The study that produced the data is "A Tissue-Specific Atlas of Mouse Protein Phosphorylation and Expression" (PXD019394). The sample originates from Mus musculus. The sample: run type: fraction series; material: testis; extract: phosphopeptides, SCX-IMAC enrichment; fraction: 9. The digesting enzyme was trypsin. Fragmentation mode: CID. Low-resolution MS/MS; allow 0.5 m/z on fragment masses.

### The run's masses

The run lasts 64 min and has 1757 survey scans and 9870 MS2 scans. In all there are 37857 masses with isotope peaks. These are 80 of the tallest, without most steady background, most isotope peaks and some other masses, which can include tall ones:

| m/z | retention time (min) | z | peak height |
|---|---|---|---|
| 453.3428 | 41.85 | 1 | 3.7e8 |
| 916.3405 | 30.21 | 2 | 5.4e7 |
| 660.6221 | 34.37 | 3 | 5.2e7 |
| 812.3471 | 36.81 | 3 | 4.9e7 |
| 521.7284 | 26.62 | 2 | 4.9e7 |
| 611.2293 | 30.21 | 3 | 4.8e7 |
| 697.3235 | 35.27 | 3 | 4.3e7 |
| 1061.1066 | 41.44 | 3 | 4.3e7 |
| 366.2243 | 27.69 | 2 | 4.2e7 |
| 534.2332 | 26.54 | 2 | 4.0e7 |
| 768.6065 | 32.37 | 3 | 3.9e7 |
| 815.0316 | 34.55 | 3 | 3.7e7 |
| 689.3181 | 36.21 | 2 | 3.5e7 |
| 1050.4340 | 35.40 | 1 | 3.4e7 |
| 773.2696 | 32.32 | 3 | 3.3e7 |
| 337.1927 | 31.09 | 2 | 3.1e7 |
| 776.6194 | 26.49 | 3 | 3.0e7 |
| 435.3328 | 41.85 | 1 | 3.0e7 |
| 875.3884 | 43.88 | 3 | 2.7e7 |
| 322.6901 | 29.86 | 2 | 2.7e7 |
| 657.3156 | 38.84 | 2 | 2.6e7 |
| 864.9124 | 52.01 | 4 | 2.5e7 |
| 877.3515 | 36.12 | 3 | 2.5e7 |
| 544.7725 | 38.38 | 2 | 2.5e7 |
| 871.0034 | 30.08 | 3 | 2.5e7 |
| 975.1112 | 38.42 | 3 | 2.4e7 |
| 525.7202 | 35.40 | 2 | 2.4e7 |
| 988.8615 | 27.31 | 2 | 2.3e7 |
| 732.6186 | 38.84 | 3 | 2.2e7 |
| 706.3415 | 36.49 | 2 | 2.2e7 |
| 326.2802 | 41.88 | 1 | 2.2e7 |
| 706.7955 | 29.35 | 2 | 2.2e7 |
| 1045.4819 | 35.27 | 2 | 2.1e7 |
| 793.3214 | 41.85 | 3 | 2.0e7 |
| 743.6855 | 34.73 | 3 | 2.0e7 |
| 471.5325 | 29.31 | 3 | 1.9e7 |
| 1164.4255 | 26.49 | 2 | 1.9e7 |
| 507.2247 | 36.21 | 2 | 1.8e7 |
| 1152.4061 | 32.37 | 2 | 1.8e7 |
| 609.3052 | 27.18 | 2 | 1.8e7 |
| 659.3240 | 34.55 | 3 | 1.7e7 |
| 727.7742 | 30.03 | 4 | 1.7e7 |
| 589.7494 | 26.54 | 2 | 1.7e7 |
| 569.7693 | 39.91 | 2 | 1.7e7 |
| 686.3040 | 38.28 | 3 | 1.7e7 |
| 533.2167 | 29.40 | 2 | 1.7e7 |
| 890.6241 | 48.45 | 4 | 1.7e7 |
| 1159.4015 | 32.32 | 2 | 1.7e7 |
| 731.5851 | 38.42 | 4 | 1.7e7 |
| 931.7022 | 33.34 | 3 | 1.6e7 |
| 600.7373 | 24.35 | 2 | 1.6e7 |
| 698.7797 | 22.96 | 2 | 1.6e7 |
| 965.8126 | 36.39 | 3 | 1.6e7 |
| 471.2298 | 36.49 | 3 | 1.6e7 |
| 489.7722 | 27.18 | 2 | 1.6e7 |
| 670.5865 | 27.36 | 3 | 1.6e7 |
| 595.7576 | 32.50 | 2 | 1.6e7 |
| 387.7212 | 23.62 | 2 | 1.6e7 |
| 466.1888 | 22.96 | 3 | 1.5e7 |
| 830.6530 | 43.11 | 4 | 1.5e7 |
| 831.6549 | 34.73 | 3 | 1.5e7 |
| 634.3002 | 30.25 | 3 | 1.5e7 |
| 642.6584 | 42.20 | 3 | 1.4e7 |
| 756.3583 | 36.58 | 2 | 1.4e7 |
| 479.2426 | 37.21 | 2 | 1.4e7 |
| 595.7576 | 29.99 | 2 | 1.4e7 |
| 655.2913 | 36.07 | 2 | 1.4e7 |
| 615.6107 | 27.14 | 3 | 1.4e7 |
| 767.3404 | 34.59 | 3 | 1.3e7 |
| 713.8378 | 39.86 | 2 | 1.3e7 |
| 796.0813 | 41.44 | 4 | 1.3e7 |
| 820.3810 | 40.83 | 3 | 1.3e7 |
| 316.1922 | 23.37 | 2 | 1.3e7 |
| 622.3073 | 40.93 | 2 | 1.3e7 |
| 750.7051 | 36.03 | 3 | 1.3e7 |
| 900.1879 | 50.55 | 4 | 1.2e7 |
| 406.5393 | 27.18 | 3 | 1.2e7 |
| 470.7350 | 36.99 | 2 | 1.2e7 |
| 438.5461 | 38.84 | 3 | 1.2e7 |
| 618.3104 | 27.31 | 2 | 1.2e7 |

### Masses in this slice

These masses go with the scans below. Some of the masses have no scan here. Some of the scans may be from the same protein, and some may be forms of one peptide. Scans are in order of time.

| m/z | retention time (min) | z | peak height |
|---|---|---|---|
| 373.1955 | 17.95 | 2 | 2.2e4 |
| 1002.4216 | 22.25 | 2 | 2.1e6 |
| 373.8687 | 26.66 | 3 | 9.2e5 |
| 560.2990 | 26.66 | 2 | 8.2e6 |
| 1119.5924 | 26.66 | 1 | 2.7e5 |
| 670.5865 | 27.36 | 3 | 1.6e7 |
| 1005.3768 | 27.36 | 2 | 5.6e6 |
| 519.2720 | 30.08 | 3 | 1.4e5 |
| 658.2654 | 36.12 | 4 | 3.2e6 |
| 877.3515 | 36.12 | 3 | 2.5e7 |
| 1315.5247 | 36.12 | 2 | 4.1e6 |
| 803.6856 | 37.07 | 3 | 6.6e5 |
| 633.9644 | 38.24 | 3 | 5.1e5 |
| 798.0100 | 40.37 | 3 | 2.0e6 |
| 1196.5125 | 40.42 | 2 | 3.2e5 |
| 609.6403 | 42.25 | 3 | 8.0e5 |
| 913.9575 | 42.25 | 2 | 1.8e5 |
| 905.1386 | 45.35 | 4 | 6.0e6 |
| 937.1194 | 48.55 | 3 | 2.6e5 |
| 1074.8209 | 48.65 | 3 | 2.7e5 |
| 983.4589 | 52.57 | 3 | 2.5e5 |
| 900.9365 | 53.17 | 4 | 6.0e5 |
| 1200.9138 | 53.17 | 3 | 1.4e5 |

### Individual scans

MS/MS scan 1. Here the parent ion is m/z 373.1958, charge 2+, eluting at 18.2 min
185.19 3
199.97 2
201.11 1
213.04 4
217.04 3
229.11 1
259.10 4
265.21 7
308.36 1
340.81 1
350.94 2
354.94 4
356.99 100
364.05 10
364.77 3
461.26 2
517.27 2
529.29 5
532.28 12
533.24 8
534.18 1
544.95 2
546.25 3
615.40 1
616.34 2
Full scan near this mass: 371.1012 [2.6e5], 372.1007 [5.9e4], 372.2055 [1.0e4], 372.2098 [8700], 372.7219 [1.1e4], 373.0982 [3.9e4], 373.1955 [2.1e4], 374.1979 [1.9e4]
Top hit: EAGALER
Confidence: weak
Lower-ranked matches: EAGAIER (weak)
Mass alone cannot separate the I and L versions.
From: Plexin-B2 (Plxnb2, B2RXS4) (or a close relative)
Peaks accounted for (top candidate): precursor-H2O^2 364.05 | y6 616.34

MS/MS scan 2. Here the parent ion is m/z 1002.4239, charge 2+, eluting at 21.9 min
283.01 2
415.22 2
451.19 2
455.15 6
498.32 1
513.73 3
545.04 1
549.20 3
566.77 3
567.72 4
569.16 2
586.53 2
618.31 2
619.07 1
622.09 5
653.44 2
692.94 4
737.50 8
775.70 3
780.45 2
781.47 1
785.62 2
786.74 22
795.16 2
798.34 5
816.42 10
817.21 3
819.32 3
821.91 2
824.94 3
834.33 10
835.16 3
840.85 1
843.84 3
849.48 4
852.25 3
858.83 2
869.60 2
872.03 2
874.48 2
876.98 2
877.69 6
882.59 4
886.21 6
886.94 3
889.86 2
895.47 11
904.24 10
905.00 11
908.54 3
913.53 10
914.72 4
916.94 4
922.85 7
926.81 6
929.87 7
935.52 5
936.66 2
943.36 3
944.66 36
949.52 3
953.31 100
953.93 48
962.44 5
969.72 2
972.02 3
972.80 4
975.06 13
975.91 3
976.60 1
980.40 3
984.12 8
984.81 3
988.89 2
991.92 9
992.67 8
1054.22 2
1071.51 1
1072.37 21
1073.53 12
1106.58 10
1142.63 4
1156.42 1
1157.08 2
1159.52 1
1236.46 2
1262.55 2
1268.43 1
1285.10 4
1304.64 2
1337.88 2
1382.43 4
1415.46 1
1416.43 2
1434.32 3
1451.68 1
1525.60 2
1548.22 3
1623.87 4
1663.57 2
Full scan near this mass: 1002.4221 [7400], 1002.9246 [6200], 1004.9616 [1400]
Top hit: TSEDT[Phospho]SSGSPPKKS[Phospho]PGGPK
Confidence: very weak
Lower-ranked matches: TSEDTS[Phospho]SGSPPKKS[Phospho]PGGPK (very weak); TSEDTSS[Phospho]GSPPKKS[Phospho]PGGPK (very weak); TSEDTSSGS[Phospho]PPKKS[Phospho]PGGPK (very weak)
Positional isomers that this scan does not fully resolve.
From: Apoptosis inhibitor 5 (Api5, O35841)
Peaks accounted for (top candidate): y5 455.15 | y6 622.09 | y8-H3PO4 780.45 | y8-H3PO4 M+1 781.47 | y15^2 786.74 | b9-H3PO4 834.33 | b9-H3PO4 M+1 835.16 | a9 904.24 | precursor-H3PO4^2 953.31 | y9 975.06 | y9 M+1 975.91 | y10 1072.37 | y10 M+1 1073.53 | b12-H3PO4 1156.42 | b13 1382.43

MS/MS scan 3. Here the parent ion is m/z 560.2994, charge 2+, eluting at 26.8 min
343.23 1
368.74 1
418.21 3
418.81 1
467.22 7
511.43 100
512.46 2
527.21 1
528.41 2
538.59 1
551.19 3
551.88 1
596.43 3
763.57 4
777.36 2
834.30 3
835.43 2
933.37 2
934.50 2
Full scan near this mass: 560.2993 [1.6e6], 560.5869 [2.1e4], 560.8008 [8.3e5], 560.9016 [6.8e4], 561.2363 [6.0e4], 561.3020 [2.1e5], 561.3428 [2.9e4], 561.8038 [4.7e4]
Top hit: SVVAS[Phospho]PRPVK
Confidence: very strong
Lower-ranked matches: -
From: Testicular spindle-associated protein SHCBP1L (Shcbp1l, Q3TTP0)
Peaks accounted for: y3 343.23 | y8^2 467.22 | precursor-H3PO4^2 511.43 | precursor-H2O^2 551.19 | y5 596.43 | y6 763.57 | b7 777.36 | y7 834.30 | y9-H3PO4 934.50

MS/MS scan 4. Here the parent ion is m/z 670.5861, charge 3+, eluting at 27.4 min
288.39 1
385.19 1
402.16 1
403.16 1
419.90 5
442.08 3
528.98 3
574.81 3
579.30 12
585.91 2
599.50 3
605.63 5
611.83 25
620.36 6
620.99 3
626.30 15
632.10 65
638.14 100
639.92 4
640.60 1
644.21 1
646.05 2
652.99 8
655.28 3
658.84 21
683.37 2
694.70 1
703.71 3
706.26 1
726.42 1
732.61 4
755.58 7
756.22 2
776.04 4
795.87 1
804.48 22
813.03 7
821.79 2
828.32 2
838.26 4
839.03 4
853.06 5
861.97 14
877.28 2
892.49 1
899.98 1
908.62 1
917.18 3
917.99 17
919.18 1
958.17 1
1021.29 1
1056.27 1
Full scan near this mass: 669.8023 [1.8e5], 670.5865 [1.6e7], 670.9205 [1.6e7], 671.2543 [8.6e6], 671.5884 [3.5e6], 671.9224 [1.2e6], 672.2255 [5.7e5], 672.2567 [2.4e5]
Top hit: GTEDGSGS[Phospho]PHS[Phospho]PPHLC[Carbamidomethyl]SK
Confidence: moderate
Lower-ranked matches: GTEDGSGS[Phospho]PHSPPHLC[Carbamidomethyl]S[Phospho]K (very weak); GTEDGS[Phospho]GSPHS[Phospho]PPHLC[Carbamidomethyl]SK (very weak); GTEDGSGSPHS[Phospho]PPHLC[Carbamidomethyl]S[Phospho]K (very weak)
Positional isomers that this scan does not fully resolve.
From: Serine/threonine-protein kinase WNK1 (Wnk1, P83741)
Peaks accounted for (top candidate): y7^2 419.90 | b5-H2O 442.08 | y10^2 620.36 | y5-H2O or b12-H2O^2 626.30 | precursor-H3PO4^3 638.14 | y12-H3PO4^2 683.37 | y12^2 732.61 | y14-H3PO4^2 755.58 | y13^2 776.04 | y14^2 804.48 | y15-H3PO4^2 813.03 | y7 838.26 | y15^2 861.97 | y16-H3PO4^2 877.28

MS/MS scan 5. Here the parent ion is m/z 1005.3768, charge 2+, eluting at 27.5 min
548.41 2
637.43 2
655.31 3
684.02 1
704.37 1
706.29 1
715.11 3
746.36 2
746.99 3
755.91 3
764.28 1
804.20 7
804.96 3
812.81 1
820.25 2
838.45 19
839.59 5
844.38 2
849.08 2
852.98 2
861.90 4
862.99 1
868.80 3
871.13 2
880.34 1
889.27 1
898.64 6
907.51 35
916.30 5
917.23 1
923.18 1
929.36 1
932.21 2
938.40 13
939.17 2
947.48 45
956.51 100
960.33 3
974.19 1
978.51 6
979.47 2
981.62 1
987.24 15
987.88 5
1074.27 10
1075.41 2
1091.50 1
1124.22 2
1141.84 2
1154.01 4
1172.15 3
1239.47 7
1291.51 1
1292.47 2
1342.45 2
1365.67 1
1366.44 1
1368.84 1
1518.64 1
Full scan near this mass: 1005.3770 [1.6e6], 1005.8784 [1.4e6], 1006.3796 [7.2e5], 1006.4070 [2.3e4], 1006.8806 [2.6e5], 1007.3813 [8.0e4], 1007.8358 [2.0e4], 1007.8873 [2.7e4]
Top hit: GTEDGSGS[Phospho]PHS[Phospho]PPHLC[Carbamidomethyl]SK
Confidence: moderate
Lower-ranked matches: GTEDGS[Phospho]GSPHS[Phospho]PPHLC[Carbamidomethyl]SK (very weak)
Positional isomers that this scan does not fully resolve.
From: Serine/threonine-protein kinase WNK1 (Wnk1, P83741)
Peaks accounted for (top candidate): y14^2 804.20 | y7 838.45 | y7 M+1 839.59 | y15^2 861.90 | y8-H3PO4 907.51 | precursor-H3PO4^2 956.51 | b10-H2O 987.24 | b11-H3PO4 1074.27 | b11-H3PO4 M+1 1075.41 | b11 1172.15 | y10 1239.47 | b15-H3PO4 1518.64

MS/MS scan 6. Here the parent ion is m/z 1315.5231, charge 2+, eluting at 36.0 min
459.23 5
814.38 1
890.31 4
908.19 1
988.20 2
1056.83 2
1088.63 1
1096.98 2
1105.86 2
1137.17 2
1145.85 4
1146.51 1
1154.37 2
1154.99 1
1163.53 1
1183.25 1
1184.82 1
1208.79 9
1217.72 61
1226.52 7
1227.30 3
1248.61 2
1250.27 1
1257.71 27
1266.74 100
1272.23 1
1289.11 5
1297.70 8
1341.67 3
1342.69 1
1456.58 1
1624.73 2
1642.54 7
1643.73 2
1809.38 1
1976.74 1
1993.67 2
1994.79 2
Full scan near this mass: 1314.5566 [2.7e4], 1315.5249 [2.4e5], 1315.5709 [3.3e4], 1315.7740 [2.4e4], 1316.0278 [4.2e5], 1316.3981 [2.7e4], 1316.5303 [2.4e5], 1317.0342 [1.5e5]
Top hit: SHDAGAS[Phospho]S[Phospho]N[Deamidated]GEDRGQGEELIPGGTK
Confidence: strong
Lower-ranked matches: -
From: Reproductive homeobox 8 (Rhox8, Q6VSS7)
Peaks accounted for: y5 459.23 | y8 814.38 | b9-H3PO4 890.31 | b9 988.20 | y22^2 1145.85 | precursor-H3PO4^2 1266.74 | b12-NH3 1272.23 | b12 1289.11 | y13 1341.67 | y13 M+1 1342.69 | y16-H2O 1624.73 | y19-H3PO4 1993.67 | y19-H3PO4 M+1 1994.79

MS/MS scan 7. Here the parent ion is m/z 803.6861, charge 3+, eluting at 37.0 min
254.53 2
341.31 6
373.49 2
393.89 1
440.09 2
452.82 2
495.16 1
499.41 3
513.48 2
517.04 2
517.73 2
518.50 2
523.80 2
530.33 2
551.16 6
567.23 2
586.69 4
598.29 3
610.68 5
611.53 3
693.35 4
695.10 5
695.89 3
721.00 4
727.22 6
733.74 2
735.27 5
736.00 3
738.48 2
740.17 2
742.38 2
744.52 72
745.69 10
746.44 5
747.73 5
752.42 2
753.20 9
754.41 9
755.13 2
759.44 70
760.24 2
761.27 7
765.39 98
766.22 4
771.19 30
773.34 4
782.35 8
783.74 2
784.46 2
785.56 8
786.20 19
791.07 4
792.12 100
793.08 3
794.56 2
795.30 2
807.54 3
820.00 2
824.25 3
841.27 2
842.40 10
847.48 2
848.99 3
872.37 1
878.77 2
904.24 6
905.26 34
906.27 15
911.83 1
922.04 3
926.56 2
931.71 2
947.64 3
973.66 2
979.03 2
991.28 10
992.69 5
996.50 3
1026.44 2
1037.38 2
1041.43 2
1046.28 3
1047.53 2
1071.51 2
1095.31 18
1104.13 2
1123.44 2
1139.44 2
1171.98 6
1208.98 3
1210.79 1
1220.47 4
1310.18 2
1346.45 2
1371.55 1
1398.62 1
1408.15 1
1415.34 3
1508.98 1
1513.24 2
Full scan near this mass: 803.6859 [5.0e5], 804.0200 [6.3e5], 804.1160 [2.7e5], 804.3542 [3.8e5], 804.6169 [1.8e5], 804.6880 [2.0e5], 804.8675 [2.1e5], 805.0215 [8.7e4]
Top hit: QGGRC[Carbamidomethyl]S[Phospho]PVPGLSSS[Phospho]PSGSPLHGK
Confidence: moderate
Lower-ranked matches: QGGRC[Carbamidomethyl]S[Phospho]PVPGLSSSPSGS[Phospho]PLHGK (very weak)
Positional isomers that this scan does not fully resolve.
From: BCAS3 microtubule associated cell migration factor (Bcas3, Q8CCN5)
Peaks accounted for (top candidate): y5 551.16 | y11^2 567.23 | y12^2 610.68 | y15^2 744.52 | precursor-H3PO4^3 771.19 | y8 782.35 | b8-H3PO4 824.25 | y17^2 842.40 | b8-H2O 904.24 | b8-NH3 905.26 | b8-NH3 M+1 906.27 | a9 991.28 | y10 1046.28 | b21-NH3^2 1095.31 | y12 1220.47

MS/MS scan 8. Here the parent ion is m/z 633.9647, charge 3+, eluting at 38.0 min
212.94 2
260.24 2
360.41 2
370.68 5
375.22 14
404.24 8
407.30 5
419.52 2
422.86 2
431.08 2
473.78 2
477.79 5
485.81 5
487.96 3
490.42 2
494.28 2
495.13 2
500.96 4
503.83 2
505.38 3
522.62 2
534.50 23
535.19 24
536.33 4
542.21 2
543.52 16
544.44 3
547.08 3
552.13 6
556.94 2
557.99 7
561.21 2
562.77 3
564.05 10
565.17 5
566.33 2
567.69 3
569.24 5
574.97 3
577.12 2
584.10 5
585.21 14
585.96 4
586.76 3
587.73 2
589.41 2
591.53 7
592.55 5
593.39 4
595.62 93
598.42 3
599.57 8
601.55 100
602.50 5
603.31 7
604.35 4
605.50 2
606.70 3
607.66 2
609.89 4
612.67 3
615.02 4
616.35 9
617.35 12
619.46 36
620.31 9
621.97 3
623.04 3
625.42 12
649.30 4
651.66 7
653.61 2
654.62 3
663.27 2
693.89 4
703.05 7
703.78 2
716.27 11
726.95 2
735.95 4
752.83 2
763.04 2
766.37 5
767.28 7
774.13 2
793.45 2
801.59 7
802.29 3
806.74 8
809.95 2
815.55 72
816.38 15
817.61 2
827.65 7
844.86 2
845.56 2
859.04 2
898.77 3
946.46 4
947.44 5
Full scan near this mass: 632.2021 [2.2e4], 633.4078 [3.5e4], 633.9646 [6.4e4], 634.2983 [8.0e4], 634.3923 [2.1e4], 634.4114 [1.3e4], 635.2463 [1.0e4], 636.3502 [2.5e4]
Top hit: ISS[Phospho]KS[Phospho]PGHMVILNQTK
Confidence: weak
Lower-ranked matches: IS[Phospho]SKS[Phospho]PGHMVILNQTK (weak); IS[Phospho]S[Phospho]KSPGHMVILNQTK (very weak)
Positional isomers that this scan does not fully resolve.
From: SAFB-like transcription modulator (Sltm, Q8CH25)
Peaks accounted for (top candidate): y10-H2O^3 or y10-NH3^3 375.22 | b9-H3PO4^2 494.28 | b9^2 543.52 | y5-H2O or b15^3 585.21 | precursor-H3PO4^3 601.55 | y5 603.31 | y11^2 619.46 | b5 663.27 | y6 716.27 | y7 815.55 | y7 M+1 816.38 | y8 946.46

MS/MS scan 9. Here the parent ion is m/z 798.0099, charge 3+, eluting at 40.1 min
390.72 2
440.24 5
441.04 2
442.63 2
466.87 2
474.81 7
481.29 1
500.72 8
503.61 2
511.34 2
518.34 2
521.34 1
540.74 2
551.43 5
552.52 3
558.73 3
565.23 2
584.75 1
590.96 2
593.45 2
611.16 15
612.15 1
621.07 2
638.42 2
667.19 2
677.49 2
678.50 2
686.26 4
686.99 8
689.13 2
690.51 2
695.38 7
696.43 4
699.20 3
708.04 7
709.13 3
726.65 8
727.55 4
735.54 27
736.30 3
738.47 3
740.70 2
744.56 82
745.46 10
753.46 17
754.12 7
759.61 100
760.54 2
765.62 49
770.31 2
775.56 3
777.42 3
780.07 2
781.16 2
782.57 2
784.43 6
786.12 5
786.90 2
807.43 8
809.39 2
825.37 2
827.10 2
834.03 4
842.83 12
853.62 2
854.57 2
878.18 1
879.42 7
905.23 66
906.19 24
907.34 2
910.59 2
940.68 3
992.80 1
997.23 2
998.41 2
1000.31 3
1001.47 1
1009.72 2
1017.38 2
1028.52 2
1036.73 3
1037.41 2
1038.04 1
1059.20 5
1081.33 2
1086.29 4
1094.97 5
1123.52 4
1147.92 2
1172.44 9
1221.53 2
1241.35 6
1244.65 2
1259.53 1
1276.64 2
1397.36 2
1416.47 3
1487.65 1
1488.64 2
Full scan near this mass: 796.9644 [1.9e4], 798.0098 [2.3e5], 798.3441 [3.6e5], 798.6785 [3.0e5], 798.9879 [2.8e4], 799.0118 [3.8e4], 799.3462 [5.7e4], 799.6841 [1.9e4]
Top hit: [Gln->pyro-Glu]-QGGRC[Carbamidomethyl]S[Phospho]PVPGLSSS[Phospho]PSGSPLHGK
Confidence: strong
Lower-ranked matches: -
From: BCAS3 microtubule associated cell migration factor (Bcas3, Q8CCN5)
Peaks accounted for: y9^2 440.24 | y10-H3PO4^2 474.81 | y11-H3PO4^2 518.34 | y5 551.43 | b6-H3PO4 611.16 | b6-H3PO4 M+1 612.15 | y14-H2O^2 686.99 | y15-H2O^2 735.54 | y15^2 744.56 | precursor-H3PO4^3 765.62 | b8-H3PO4 807.43 | y17^2 842.83 | y9 879.42 | b8 905.23 | b8 M+1 906.19 | b21^2 1094.97 | b22^2 1123.52 | b11 1172.44 | b12 1259.53 | y15 1487.65

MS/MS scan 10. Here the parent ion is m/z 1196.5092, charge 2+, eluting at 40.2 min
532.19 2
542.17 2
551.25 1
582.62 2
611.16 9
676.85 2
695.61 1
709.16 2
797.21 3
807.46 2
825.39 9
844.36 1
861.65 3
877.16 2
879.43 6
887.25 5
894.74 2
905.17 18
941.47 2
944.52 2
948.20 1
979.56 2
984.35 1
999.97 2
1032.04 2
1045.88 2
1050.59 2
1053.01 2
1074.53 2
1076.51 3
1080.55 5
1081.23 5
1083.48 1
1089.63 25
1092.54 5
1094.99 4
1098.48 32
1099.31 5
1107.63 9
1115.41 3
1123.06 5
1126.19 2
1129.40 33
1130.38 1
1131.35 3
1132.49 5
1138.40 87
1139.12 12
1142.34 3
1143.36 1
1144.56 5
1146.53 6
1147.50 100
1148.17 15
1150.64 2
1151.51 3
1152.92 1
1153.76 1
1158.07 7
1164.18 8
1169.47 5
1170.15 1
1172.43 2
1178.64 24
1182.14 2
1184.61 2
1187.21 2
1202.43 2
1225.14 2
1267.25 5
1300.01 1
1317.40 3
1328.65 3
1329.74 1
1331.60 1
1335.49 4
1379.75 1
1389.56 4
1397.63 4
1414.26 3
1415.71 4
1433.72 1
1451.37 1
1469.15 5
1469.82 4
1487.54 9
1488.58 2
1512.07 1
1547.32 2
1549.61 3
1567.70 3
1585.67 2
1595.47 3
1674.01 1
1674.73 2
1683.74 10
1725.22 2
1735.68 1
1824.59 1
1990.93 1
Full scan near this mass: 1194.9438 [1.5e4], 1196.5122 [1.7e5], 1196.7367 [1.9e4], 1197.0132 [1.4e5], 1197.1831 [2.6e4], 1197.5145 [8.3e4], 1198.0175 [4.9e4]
Same neutral mass as scan 9, in a different charge state and at about the same time. A modification may sit on another residue here, which would move the fragments between the two sites. Recurring here: scan 9's b8, b11 and y15.
Top hit: [Gln->pyro-Glu]-QGGRC[Carbamidomethyl]S[Phospho]PVPGLSSSPSGS[Phospho]PLHGK
Confidence: weak
Lower-ranked matches: [Gln->pyro-Glu]-QGGRC[Carbamidomethyl]S[Phospho]PVPGLSSSPS[Phospho]GSPLHGK (very weak); [Gln->pyro-Glu]-QGGRC[Carbamidomethyl]S[Phospho]PVPGLSSS[Phospho]PSGSPLHGK (very weak); [Gln->pyro-Glu]-QGGRC[Carbamidomethyl]SPVPGLSSS[Phospho]PSGS[Phospho]PLHGK (very weak)
Positional isomers that this scan does not fully resolve.
From: BCAS3 microtubule associated cell migration factor (Bcas3, Q8CCN5)
Peaks accounted for (top candidate): b6-H3PO4 611.16 | b6 709.16 | b8-H2O 887.25 | b8 905.17 | b21-H3PO4^2 1045.88 | y11-H2O 1115.41 | precursor-H3PO4^2 1147.50 | b11 1172.43 | b14-H3PO4 1335.49 | y15-H3PO4 1389.56 | y15 1487.54 | y17-H3PO4 1585.67 | b17 1674.73 | y17 1683.74

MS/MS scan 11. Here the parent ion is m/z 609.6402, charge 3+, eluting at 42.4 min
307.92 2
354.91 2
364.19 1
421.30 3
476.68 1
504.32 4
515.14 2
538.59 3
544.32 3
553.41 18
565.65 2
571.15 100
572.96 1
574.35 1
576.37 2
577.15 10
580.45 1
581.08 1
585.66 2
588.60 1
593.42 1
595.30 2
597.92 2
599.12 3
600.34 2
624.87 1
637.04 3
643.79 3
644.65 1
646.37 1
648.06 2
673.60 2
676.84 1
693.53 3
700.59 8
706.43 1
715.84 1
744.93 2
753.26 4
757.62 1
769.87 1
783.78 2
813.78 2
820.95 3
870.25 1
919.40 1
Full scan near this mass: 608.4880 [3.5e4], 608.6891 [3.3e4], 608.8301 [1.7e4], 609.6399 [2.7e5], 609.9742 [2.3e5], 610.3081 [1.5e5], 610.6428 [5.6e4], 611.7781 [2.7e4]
Top hit: EALKIS[Phospho]PS[Phospho]PELNLKK
Confidence: very strong
Lower-ranked matches: -
From: Zinc finger protein 638 (Znf638, Q61464)
Peaks accounted for: y7^2 421.30 | y9-H3PO4^2 504.32 | y9-H2O^2 544.32 | y9^2 553.41 | precursor-H3PO4^3 577.15 | b10-H2O^2 597.92 | y10^2 637.04 | y11^2 693.53

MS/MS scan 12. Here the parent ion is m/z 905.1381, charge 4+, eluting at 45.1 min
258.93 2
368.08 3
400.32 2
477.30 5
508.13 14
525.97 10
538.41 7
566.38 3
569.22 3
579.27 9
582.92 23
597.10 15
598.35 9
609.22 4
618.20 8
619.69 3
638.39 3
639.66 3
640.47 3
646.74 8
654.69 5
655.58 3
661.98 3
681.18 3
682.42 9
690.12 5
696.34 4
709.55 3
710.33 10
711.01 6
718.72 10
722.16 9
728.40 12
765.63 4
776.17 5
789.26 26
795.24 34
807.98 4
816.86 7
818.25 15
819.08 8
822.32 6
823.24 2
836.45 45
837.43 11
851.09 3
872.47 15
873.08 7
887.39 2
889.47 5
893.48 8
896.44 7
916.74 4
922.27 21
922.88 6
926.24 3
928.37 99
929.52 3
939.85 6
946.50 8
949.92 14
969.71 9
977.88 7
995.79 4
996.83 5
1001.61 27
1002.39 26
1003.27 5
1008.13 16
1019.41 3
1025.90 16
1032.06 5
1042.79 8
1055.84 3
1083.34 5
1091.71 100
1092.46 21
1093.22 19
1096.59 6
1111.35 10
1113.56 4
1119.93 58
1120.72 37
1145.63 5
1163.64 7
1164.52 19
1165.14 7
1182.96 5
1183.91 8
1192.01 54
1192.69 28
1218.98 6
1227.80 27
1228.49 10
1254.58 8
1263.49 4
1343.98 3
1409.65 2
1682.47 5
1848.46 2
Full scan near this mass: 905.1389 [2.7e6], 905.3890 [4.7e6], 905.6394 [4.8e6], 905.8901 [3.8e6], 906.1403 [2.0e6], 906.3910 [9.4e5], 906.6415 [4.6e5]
Top hit: GGPEGGAAPAAPC[Carbamidomethyl]AAGSGPADT[Phospho]EMEEVFDHGSPGKQK
Confidence: weak
Lower-ranked matches: GGPEGGAAPAAPC[Carbamidomethyl]AAGSGPADTEMEEVFDHGS[Phospho]PGKQK (very weak)
Positional isomers that this scan does not fully resolve.
From: SWI/SNF-related matrix-associated actin-dependent regulator of chromatin subfamily A member 5 (Smarca5, Q91ZW3)
Peaks accounted for (top candidate): y9^2 477.30 | b7-H2O 508.13 | b7 525.97 | b8-H2O 579.27 | b14^2 582.92 | b8 597.10 | b16^2 646.74 | b18^2 718.72 | y22^3 795.24 | b11-H2O 818.25 | b11-H2O M+1 819.08 | b11 836.45 | b11 M+1 837.43 | y26^3 928.37 | y16^2 949.92 | b24-H3PO4^2 1032.06 | y19^2 1091.71 | b25-H3PO4^2 1096.59 | y20-H2O^2 or y20-NH3^2 1111.35 | y20^2 1119.93 | y21^2 1163.64 | b14 1164.52 | y22^2 1192.01 | y23^2 1227.80

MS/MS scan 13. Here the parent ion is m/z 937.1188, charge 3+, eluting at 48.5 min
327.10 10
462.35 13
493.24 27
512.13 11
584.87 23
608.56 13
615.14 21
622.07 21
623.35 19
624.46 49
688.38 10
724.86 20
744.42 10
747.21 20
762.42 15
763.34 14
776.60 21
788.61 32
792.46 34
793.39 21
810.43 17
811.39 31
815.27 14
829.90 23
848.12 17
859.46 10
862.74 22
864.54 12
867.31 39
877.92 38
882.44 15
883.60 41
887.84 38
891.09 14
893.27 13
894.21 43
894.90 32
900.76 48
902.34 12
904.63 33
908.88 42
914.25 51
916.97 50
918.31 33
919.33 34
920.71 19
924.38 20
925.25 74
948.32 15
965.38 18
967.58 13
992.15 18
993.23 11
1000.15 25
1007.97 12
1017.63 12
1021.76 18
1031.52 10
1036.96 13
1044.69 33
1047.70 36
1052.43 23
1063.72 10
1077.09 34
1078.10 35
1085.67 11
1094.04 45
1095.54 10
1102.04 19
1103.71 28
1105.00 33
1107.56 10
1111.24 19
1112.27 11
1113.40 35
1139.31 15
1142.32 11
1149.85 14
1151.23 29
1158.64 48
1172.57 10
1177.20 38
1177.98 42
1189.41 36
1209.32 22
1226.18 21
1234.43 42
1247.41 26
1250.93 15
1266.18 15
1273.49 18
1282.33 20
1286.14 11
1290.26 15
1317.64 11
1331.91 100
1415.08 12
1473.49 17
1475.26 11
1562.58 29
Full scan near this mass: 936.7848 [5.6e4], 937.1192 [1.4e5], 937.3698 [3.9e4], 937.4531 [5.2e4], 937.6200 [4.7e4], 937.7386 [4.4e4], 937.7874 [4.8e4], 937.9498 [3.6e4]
Top hit: VELIEYQSNIKEDPSAAEAVEC[Carbamidomethyl]WK selected as M+1
Confidence: very strong
Lower-ranked matches: -
From: Testicular spindle-associated protein SHCBP1L (Shcbp1l, Q3TTP0)
Peaks accounted for: y3 493.24 | y4 622.07 | y11^2 624.46 | b6 747.21 | y6 792.46 | y6 M+1 793.39 | y14^2 810.43 | b14^2 829.90 | b15-H2O^2 864.54 | y15^2 867.31 | b16^2 908.88 | y16^2 924.38 | y17^2 967.58 | b18-H2O^2 1000.15 | y18^2 1031.52 | b19^2 1044.69 | b20^2 1094.04 | y19^2 1113.40 | b21^2 1158.64 | b10-NH3 1172.57 | y20^2 1177.98 | b10 1189.41 | y21^2 1234.43 | y11 1247.41 | b11 1317.64 | b23^2 1331.91

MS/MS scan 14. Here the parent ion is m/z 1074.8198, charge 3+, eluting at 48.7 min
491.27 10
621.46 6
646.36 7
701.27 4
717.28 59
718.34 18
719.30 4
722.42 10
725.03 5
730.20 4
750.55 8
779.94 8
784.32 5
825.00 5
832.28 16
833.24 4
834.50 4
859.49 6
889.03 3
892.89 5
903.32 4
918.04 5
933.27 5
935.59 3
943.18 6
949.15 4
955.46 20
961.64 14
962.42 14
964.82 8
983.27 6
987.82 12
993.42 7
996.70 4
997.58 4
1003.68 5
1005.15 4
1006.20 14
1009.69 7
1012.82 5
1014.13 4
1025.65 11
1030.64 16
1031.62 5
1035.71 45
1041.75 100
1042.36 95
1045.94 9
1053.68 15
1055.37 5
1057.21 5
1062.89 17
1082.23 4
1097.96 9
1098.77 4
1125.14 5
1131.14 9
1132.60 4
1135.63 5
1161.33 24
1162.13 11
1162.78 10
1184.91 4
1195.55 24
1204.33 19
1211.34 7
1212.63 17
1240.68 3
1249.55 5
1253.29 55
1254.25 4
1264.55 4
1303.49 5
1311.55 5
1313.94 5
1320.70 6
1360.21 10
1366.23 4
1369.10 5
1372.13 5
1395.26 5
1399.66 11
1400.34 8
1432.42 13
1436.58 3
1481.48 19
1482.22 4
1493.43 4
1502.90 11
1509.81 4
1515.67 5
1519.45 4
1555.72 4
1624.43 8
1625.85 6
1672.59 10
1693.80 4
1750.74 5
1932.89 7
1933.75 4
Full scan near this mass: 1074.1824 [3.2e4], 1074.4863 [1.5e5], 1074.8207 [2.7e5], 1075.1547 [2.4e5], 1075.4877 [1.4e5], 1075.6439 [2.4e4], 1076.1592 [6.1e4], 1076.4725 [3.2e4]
Top hit: FLYGDEEEDIKSES[Phospho]PLKSLEDPESAGTR selected as M+1
Confidence: strong
Lower-ranked matches: FLYGDEEEDIKS[Phospho]ESPLKSLEDPESAGTR selected as M+1 (very weak)
Positional isomers that this scan does not fully resolve.
From: Zinc finger protein 318 (Znf318, Q99PP2)
Peaks accounted for (top candidate): y5 491.27 | y7 717.28 | y7 M+1 718.34 | y14^2 750.55 | y8 832.28 | y8 M+1 833.24 | y17-H3PO4^2 892.89 | b16-H3PO4^2 918.04 | y9 961.64 | b8 983.27 | y26^3 987.82 | y18^2 1006.20 | b18-H3PO4^2 or y27^3 1025.65 | b17^2 1030.64 | precursor-H3PO4^3 1041.75 | y19-H2O^2 1053.68 | y19^2 1062.89 | b19-H3PO4^2 1082.23 | b19^2 1131.14 | y21-H3PO4^2 1135.63 | y11 1161.33 | b20^2 1195.55 | b21-H3PO4^2 1204.33 | b10 1211.34 | b21^2 1253.29 | y23-H3PO4^2 1264.55 | b23^2 1366.23 | y25^2 1399.66 | y26-H3PO4^2 1432.42 | y26^2 1481.48 | b13 1555.72 | b16 1932.89 | b16 M+1 1933.75

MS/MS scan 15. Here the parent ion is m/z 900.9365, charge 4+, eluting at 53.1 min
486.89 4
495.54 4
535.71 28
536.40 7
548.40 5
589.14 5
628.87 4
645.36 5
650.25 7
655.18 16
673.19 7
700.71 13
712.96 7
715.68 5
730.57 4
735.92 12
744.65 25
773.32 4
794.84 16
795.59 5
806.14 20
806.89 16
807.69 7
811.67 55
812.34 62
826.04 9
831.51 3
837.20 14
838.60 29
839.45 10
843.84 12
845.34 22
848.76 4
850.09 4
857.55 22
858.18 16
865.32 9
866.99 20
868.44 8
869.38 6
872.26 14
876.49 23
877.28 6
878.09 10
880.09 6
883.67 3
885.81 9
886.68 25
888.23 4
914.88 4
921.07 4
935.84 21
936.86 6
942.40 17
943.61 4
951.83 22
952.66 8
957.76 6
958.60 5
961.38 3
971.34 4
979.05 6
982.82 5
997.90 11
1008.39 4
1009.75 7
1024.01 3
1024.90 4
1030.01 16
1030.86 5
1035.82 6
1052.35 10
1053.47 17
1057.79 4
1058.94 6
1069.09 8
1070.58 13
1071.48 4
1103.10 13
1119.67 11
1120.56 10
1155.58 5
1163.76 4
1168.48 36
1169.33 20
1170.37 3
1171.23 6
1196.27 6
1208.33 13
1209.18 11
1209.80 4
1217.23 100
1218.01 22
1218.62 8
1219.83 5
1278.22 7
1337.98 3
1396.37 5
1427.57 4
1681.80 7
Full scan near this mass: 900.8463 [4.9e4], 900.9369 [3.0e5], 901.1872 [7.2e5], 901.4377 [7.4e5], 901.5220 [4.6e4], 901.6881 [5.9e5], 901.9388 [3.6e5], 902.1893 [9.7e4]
Top hit: KFS[Phospho]APGQLC[Carbamidomethyl]VPMTSNLGGSTPISAASATSLGHFTK
Confidence: very strong
Lower-ranked matches: -
From: Serine/threonine-protein kinase WNK1 (Wnk1, P83741)
Peaks accounted for: b10-H3PO4^2 or b9^2 535.71 | b13-H3PO4^2 700.71 | y23^3 735.92 | y16^2 794.84 | y25^3 or b8-H3PO4 811.67 | y17^2 838.60 | b16-H3PO4^2 857.55 | y18^2 866.99 | precursor-H3PO4^4 876.49 | b17-H3PO4^2 885.81 | y28^3 935.84 | y20^2 951.83 | y9 961.38 | b9-H3PO4 971.34 | y30^3 or b19-H2O^2 997.90 | y31^3 1030.01 | b9-NH3 or y22^2 1052.35 | b10-H3PO4 1070.58 | b10-H3PO4 M+1 1071.48 | y23^2 1103.10 | y11 1119.67 | y11 M+1 1120.56 | b10 or y24^2 1168.48 | y25-H2O^2 1208.33 | y25^2 1217.23 | b15-NH3 1681.80

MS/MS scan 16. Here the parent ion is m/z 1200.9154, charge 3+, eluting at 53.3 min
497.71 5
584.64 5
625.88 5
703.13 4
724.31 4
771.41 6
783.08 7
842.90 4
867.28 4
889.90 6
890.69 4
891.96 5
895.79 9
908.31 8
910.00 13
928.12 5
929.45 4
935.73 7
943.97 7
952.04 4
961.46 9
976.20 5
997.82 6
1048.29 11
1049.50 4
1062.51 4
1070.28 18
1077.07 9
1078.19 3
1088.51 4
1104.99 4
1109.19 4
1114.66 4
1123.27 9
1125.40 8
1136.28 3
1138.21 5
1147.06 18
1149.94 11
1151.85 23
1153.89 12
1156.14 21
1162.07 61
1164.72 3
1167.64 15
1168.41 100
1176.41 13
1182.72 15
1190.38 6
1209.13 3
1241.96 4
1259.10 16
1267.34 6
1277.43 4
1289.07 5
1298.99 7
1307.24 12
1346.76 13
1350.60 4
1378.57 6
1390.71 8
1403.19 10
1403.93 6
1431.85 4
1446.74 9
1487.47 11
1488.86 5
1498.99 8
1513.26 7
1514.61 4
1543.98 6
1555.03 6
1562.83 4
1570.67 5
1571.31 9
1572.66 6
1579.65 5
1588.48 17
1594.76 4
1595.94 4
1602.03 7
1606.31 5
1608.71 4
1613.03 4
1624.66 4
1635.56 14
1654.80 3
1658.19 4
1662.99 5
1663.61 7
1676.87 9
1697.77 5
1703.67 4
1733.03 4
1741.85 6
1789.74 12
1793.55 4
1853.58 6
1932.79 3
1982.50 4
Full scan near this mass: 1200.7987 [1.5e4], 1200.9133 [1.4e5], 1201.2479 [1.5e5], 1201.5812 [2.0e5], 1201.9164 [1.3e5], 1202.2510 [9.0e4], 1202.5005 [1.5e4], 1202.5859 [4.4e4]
Top hit: KFS[Phospho]APGQLC[Carbamidomethyl]VPMTSNLGGSTPISAASATSLGHFTK
Confidence: very strong
Lower-ranked matches: -
From: Serine/threonine-protein kinase WNK1 (Wnk1, P83741)
Peaks accounted for: y19^2 895.79 | y20^2 952.04 | y9 961.46 | y10 1048.29 | b10-H3PO4 1070.28 | b22-NH3^2 or b22-H2O^2 1153.89 | b22^2 1162.07 | y12 1190.38 | y13 1277.43 | b27-H3PO4^2 1307.24 | y27^2 1346.76 | y14 1390.71 | y28^2 1403.19 | y15 1487.47 | y32^2 1579.65 | y16 1588.48 | b33^2 1676.87 | y19 1789.74

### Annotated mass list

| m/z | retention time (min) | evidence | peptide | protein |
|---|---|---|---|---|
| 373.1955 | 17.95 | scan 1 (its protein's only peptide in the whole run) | EAGALER (I or L uncertain) | Plxnb2 (or a close relative) (rests on one peptide) |
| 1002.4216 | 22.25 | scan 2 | TSEDT[Phospho]SSGSPPKKS[Phospho]PGGPK (site uncertain) | Api5 |
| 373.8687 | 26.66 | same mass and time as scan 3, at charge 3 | SVVAS[Phospho]PRPVK | Shcbp1l |
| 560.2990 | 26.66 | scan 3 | SVVAS[Phospho]PRPVK | Shcbp1l |
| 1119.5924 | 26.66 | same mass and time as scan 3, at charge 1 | SVVAS[Phospho]PRPVK | Shcbp1l |
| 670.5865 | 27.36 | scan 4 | GTEDGSGS[Phospho]PHS[Phospho]PPHLC[Carbamidomethyl]SK (site uncertain) | Wnk1 |
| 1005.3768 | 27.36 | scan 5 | GTEDGSGS[Phospho]PHS[Phospho]PPHLC[Carbamidomethyl]SK (site uncertain) | Wnk1 |
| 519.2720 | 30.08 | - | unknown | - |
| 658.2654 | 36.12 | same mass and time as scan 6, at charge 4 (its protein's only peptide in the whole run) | SHDAGAS[Phospho]S[Phospho]N[Deamidated]GEDRGQGEELIPGGTK | Rhox8 (rests on one peptide) |
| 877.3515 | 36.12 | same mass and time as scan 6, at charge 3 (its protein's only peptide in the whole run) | SHDAGAS[Phospho]S[Phospho]N[Deamidated]GEDRGQGEELIPGGTK | Rhox8 (rests on one peptide) |
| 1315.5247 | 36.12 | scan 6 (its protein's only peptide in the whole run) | SHDAGAS[Phospho]S[Phospho]N[Deamidated]GEDRGQGEELIPGGTK | Rhox8 (rests on one peptide) |
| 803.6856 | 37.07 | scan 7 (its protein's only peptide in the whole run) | QGGRC[Carbamidomethyl]S[Phospho]PVPGLSSS[Phospho]PSGSPLHGK (site uncertain) | Bcas3 (rests on one peptide) |
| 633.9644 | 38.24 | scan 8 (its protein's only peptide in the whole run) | ISS[Phospho]KS[Phospho]PGHMVILNQTK (site uncertain) | Sltm (rests on one peptide) |
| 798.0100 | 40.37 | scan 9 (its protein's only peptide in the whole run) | [Gln->pyro-Glu]-QGGRC[Carbamidomethyl]S[Phospho]PVPGLSSS[Phospho]PSGSPLHGK | Bcas3 (rests on one peptide) |
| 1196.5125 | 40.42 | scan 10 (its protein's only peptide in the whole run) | [Gln->pyro-Glu]-QGGRC[Carbamidomethyl]S[Phospho]PVPGLSSSPSGS[Phospho]PLHGK (site uncertain) | Bcas3 (rests on one peptide) |
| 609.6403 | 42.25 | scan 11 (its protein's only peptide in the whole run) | EALKIS[Phospho]PS[Phospho]PELNLKK | Znf638 (rests on one peptide) |
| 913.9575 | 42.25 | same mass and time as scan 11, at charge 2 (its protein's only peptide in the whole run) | EALKIS[Phospho]PS[Phospho]PELNLKK | Znf638 (rests on one peptide) |
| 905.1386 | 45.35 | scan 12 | GGPEGGAAPAAPC[Carbamidomethyl]AAGSGPADT[Phospho]EMEEVFDHGSPGKQK (site uncertain) | Smarca5 |
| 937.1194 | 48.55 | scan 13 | VELIEYQSNIKEDPSAAEAVEC[Carbamidomethyl]WK selected as M+1 | Shcbp1l |
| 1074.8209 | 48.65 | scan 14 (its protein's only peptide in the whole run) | FLYGDEEEDIKSES[Phospho]PLKSLEDPESAGTR selected as M+1 (site uncertain) | Znf318 (rests on one peptide) |
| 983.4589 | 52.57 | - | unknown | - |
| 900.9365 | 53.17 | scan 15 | KFS[Phospho]APGQLC[Carbamidomethyl]VPMTSNLGGSTPISAASATSLGHFTK | Wnk1 |
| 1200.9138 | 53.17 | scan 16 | KFS[Phospho]APGQLC[Carbamidomethyl]VPMTSNLGGSTPISAASATSLGHFTK | Wnk1 |

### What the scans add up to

- Scans 3 and 13: 2 peptides of Testicular spindle-associated protein SHCBP1L (Shcbp1l, Q3TTP0). These scans cover residues 46-55 and 301-324 of its 639 residues.
- Scans 4, 5, 15 and 16: 2 peptides of Serine/threonine-protein kinase WNK1 (Wnk1, P83741). These scans cover residues 2017-2034 and 2279-2313 of its 2377 residues.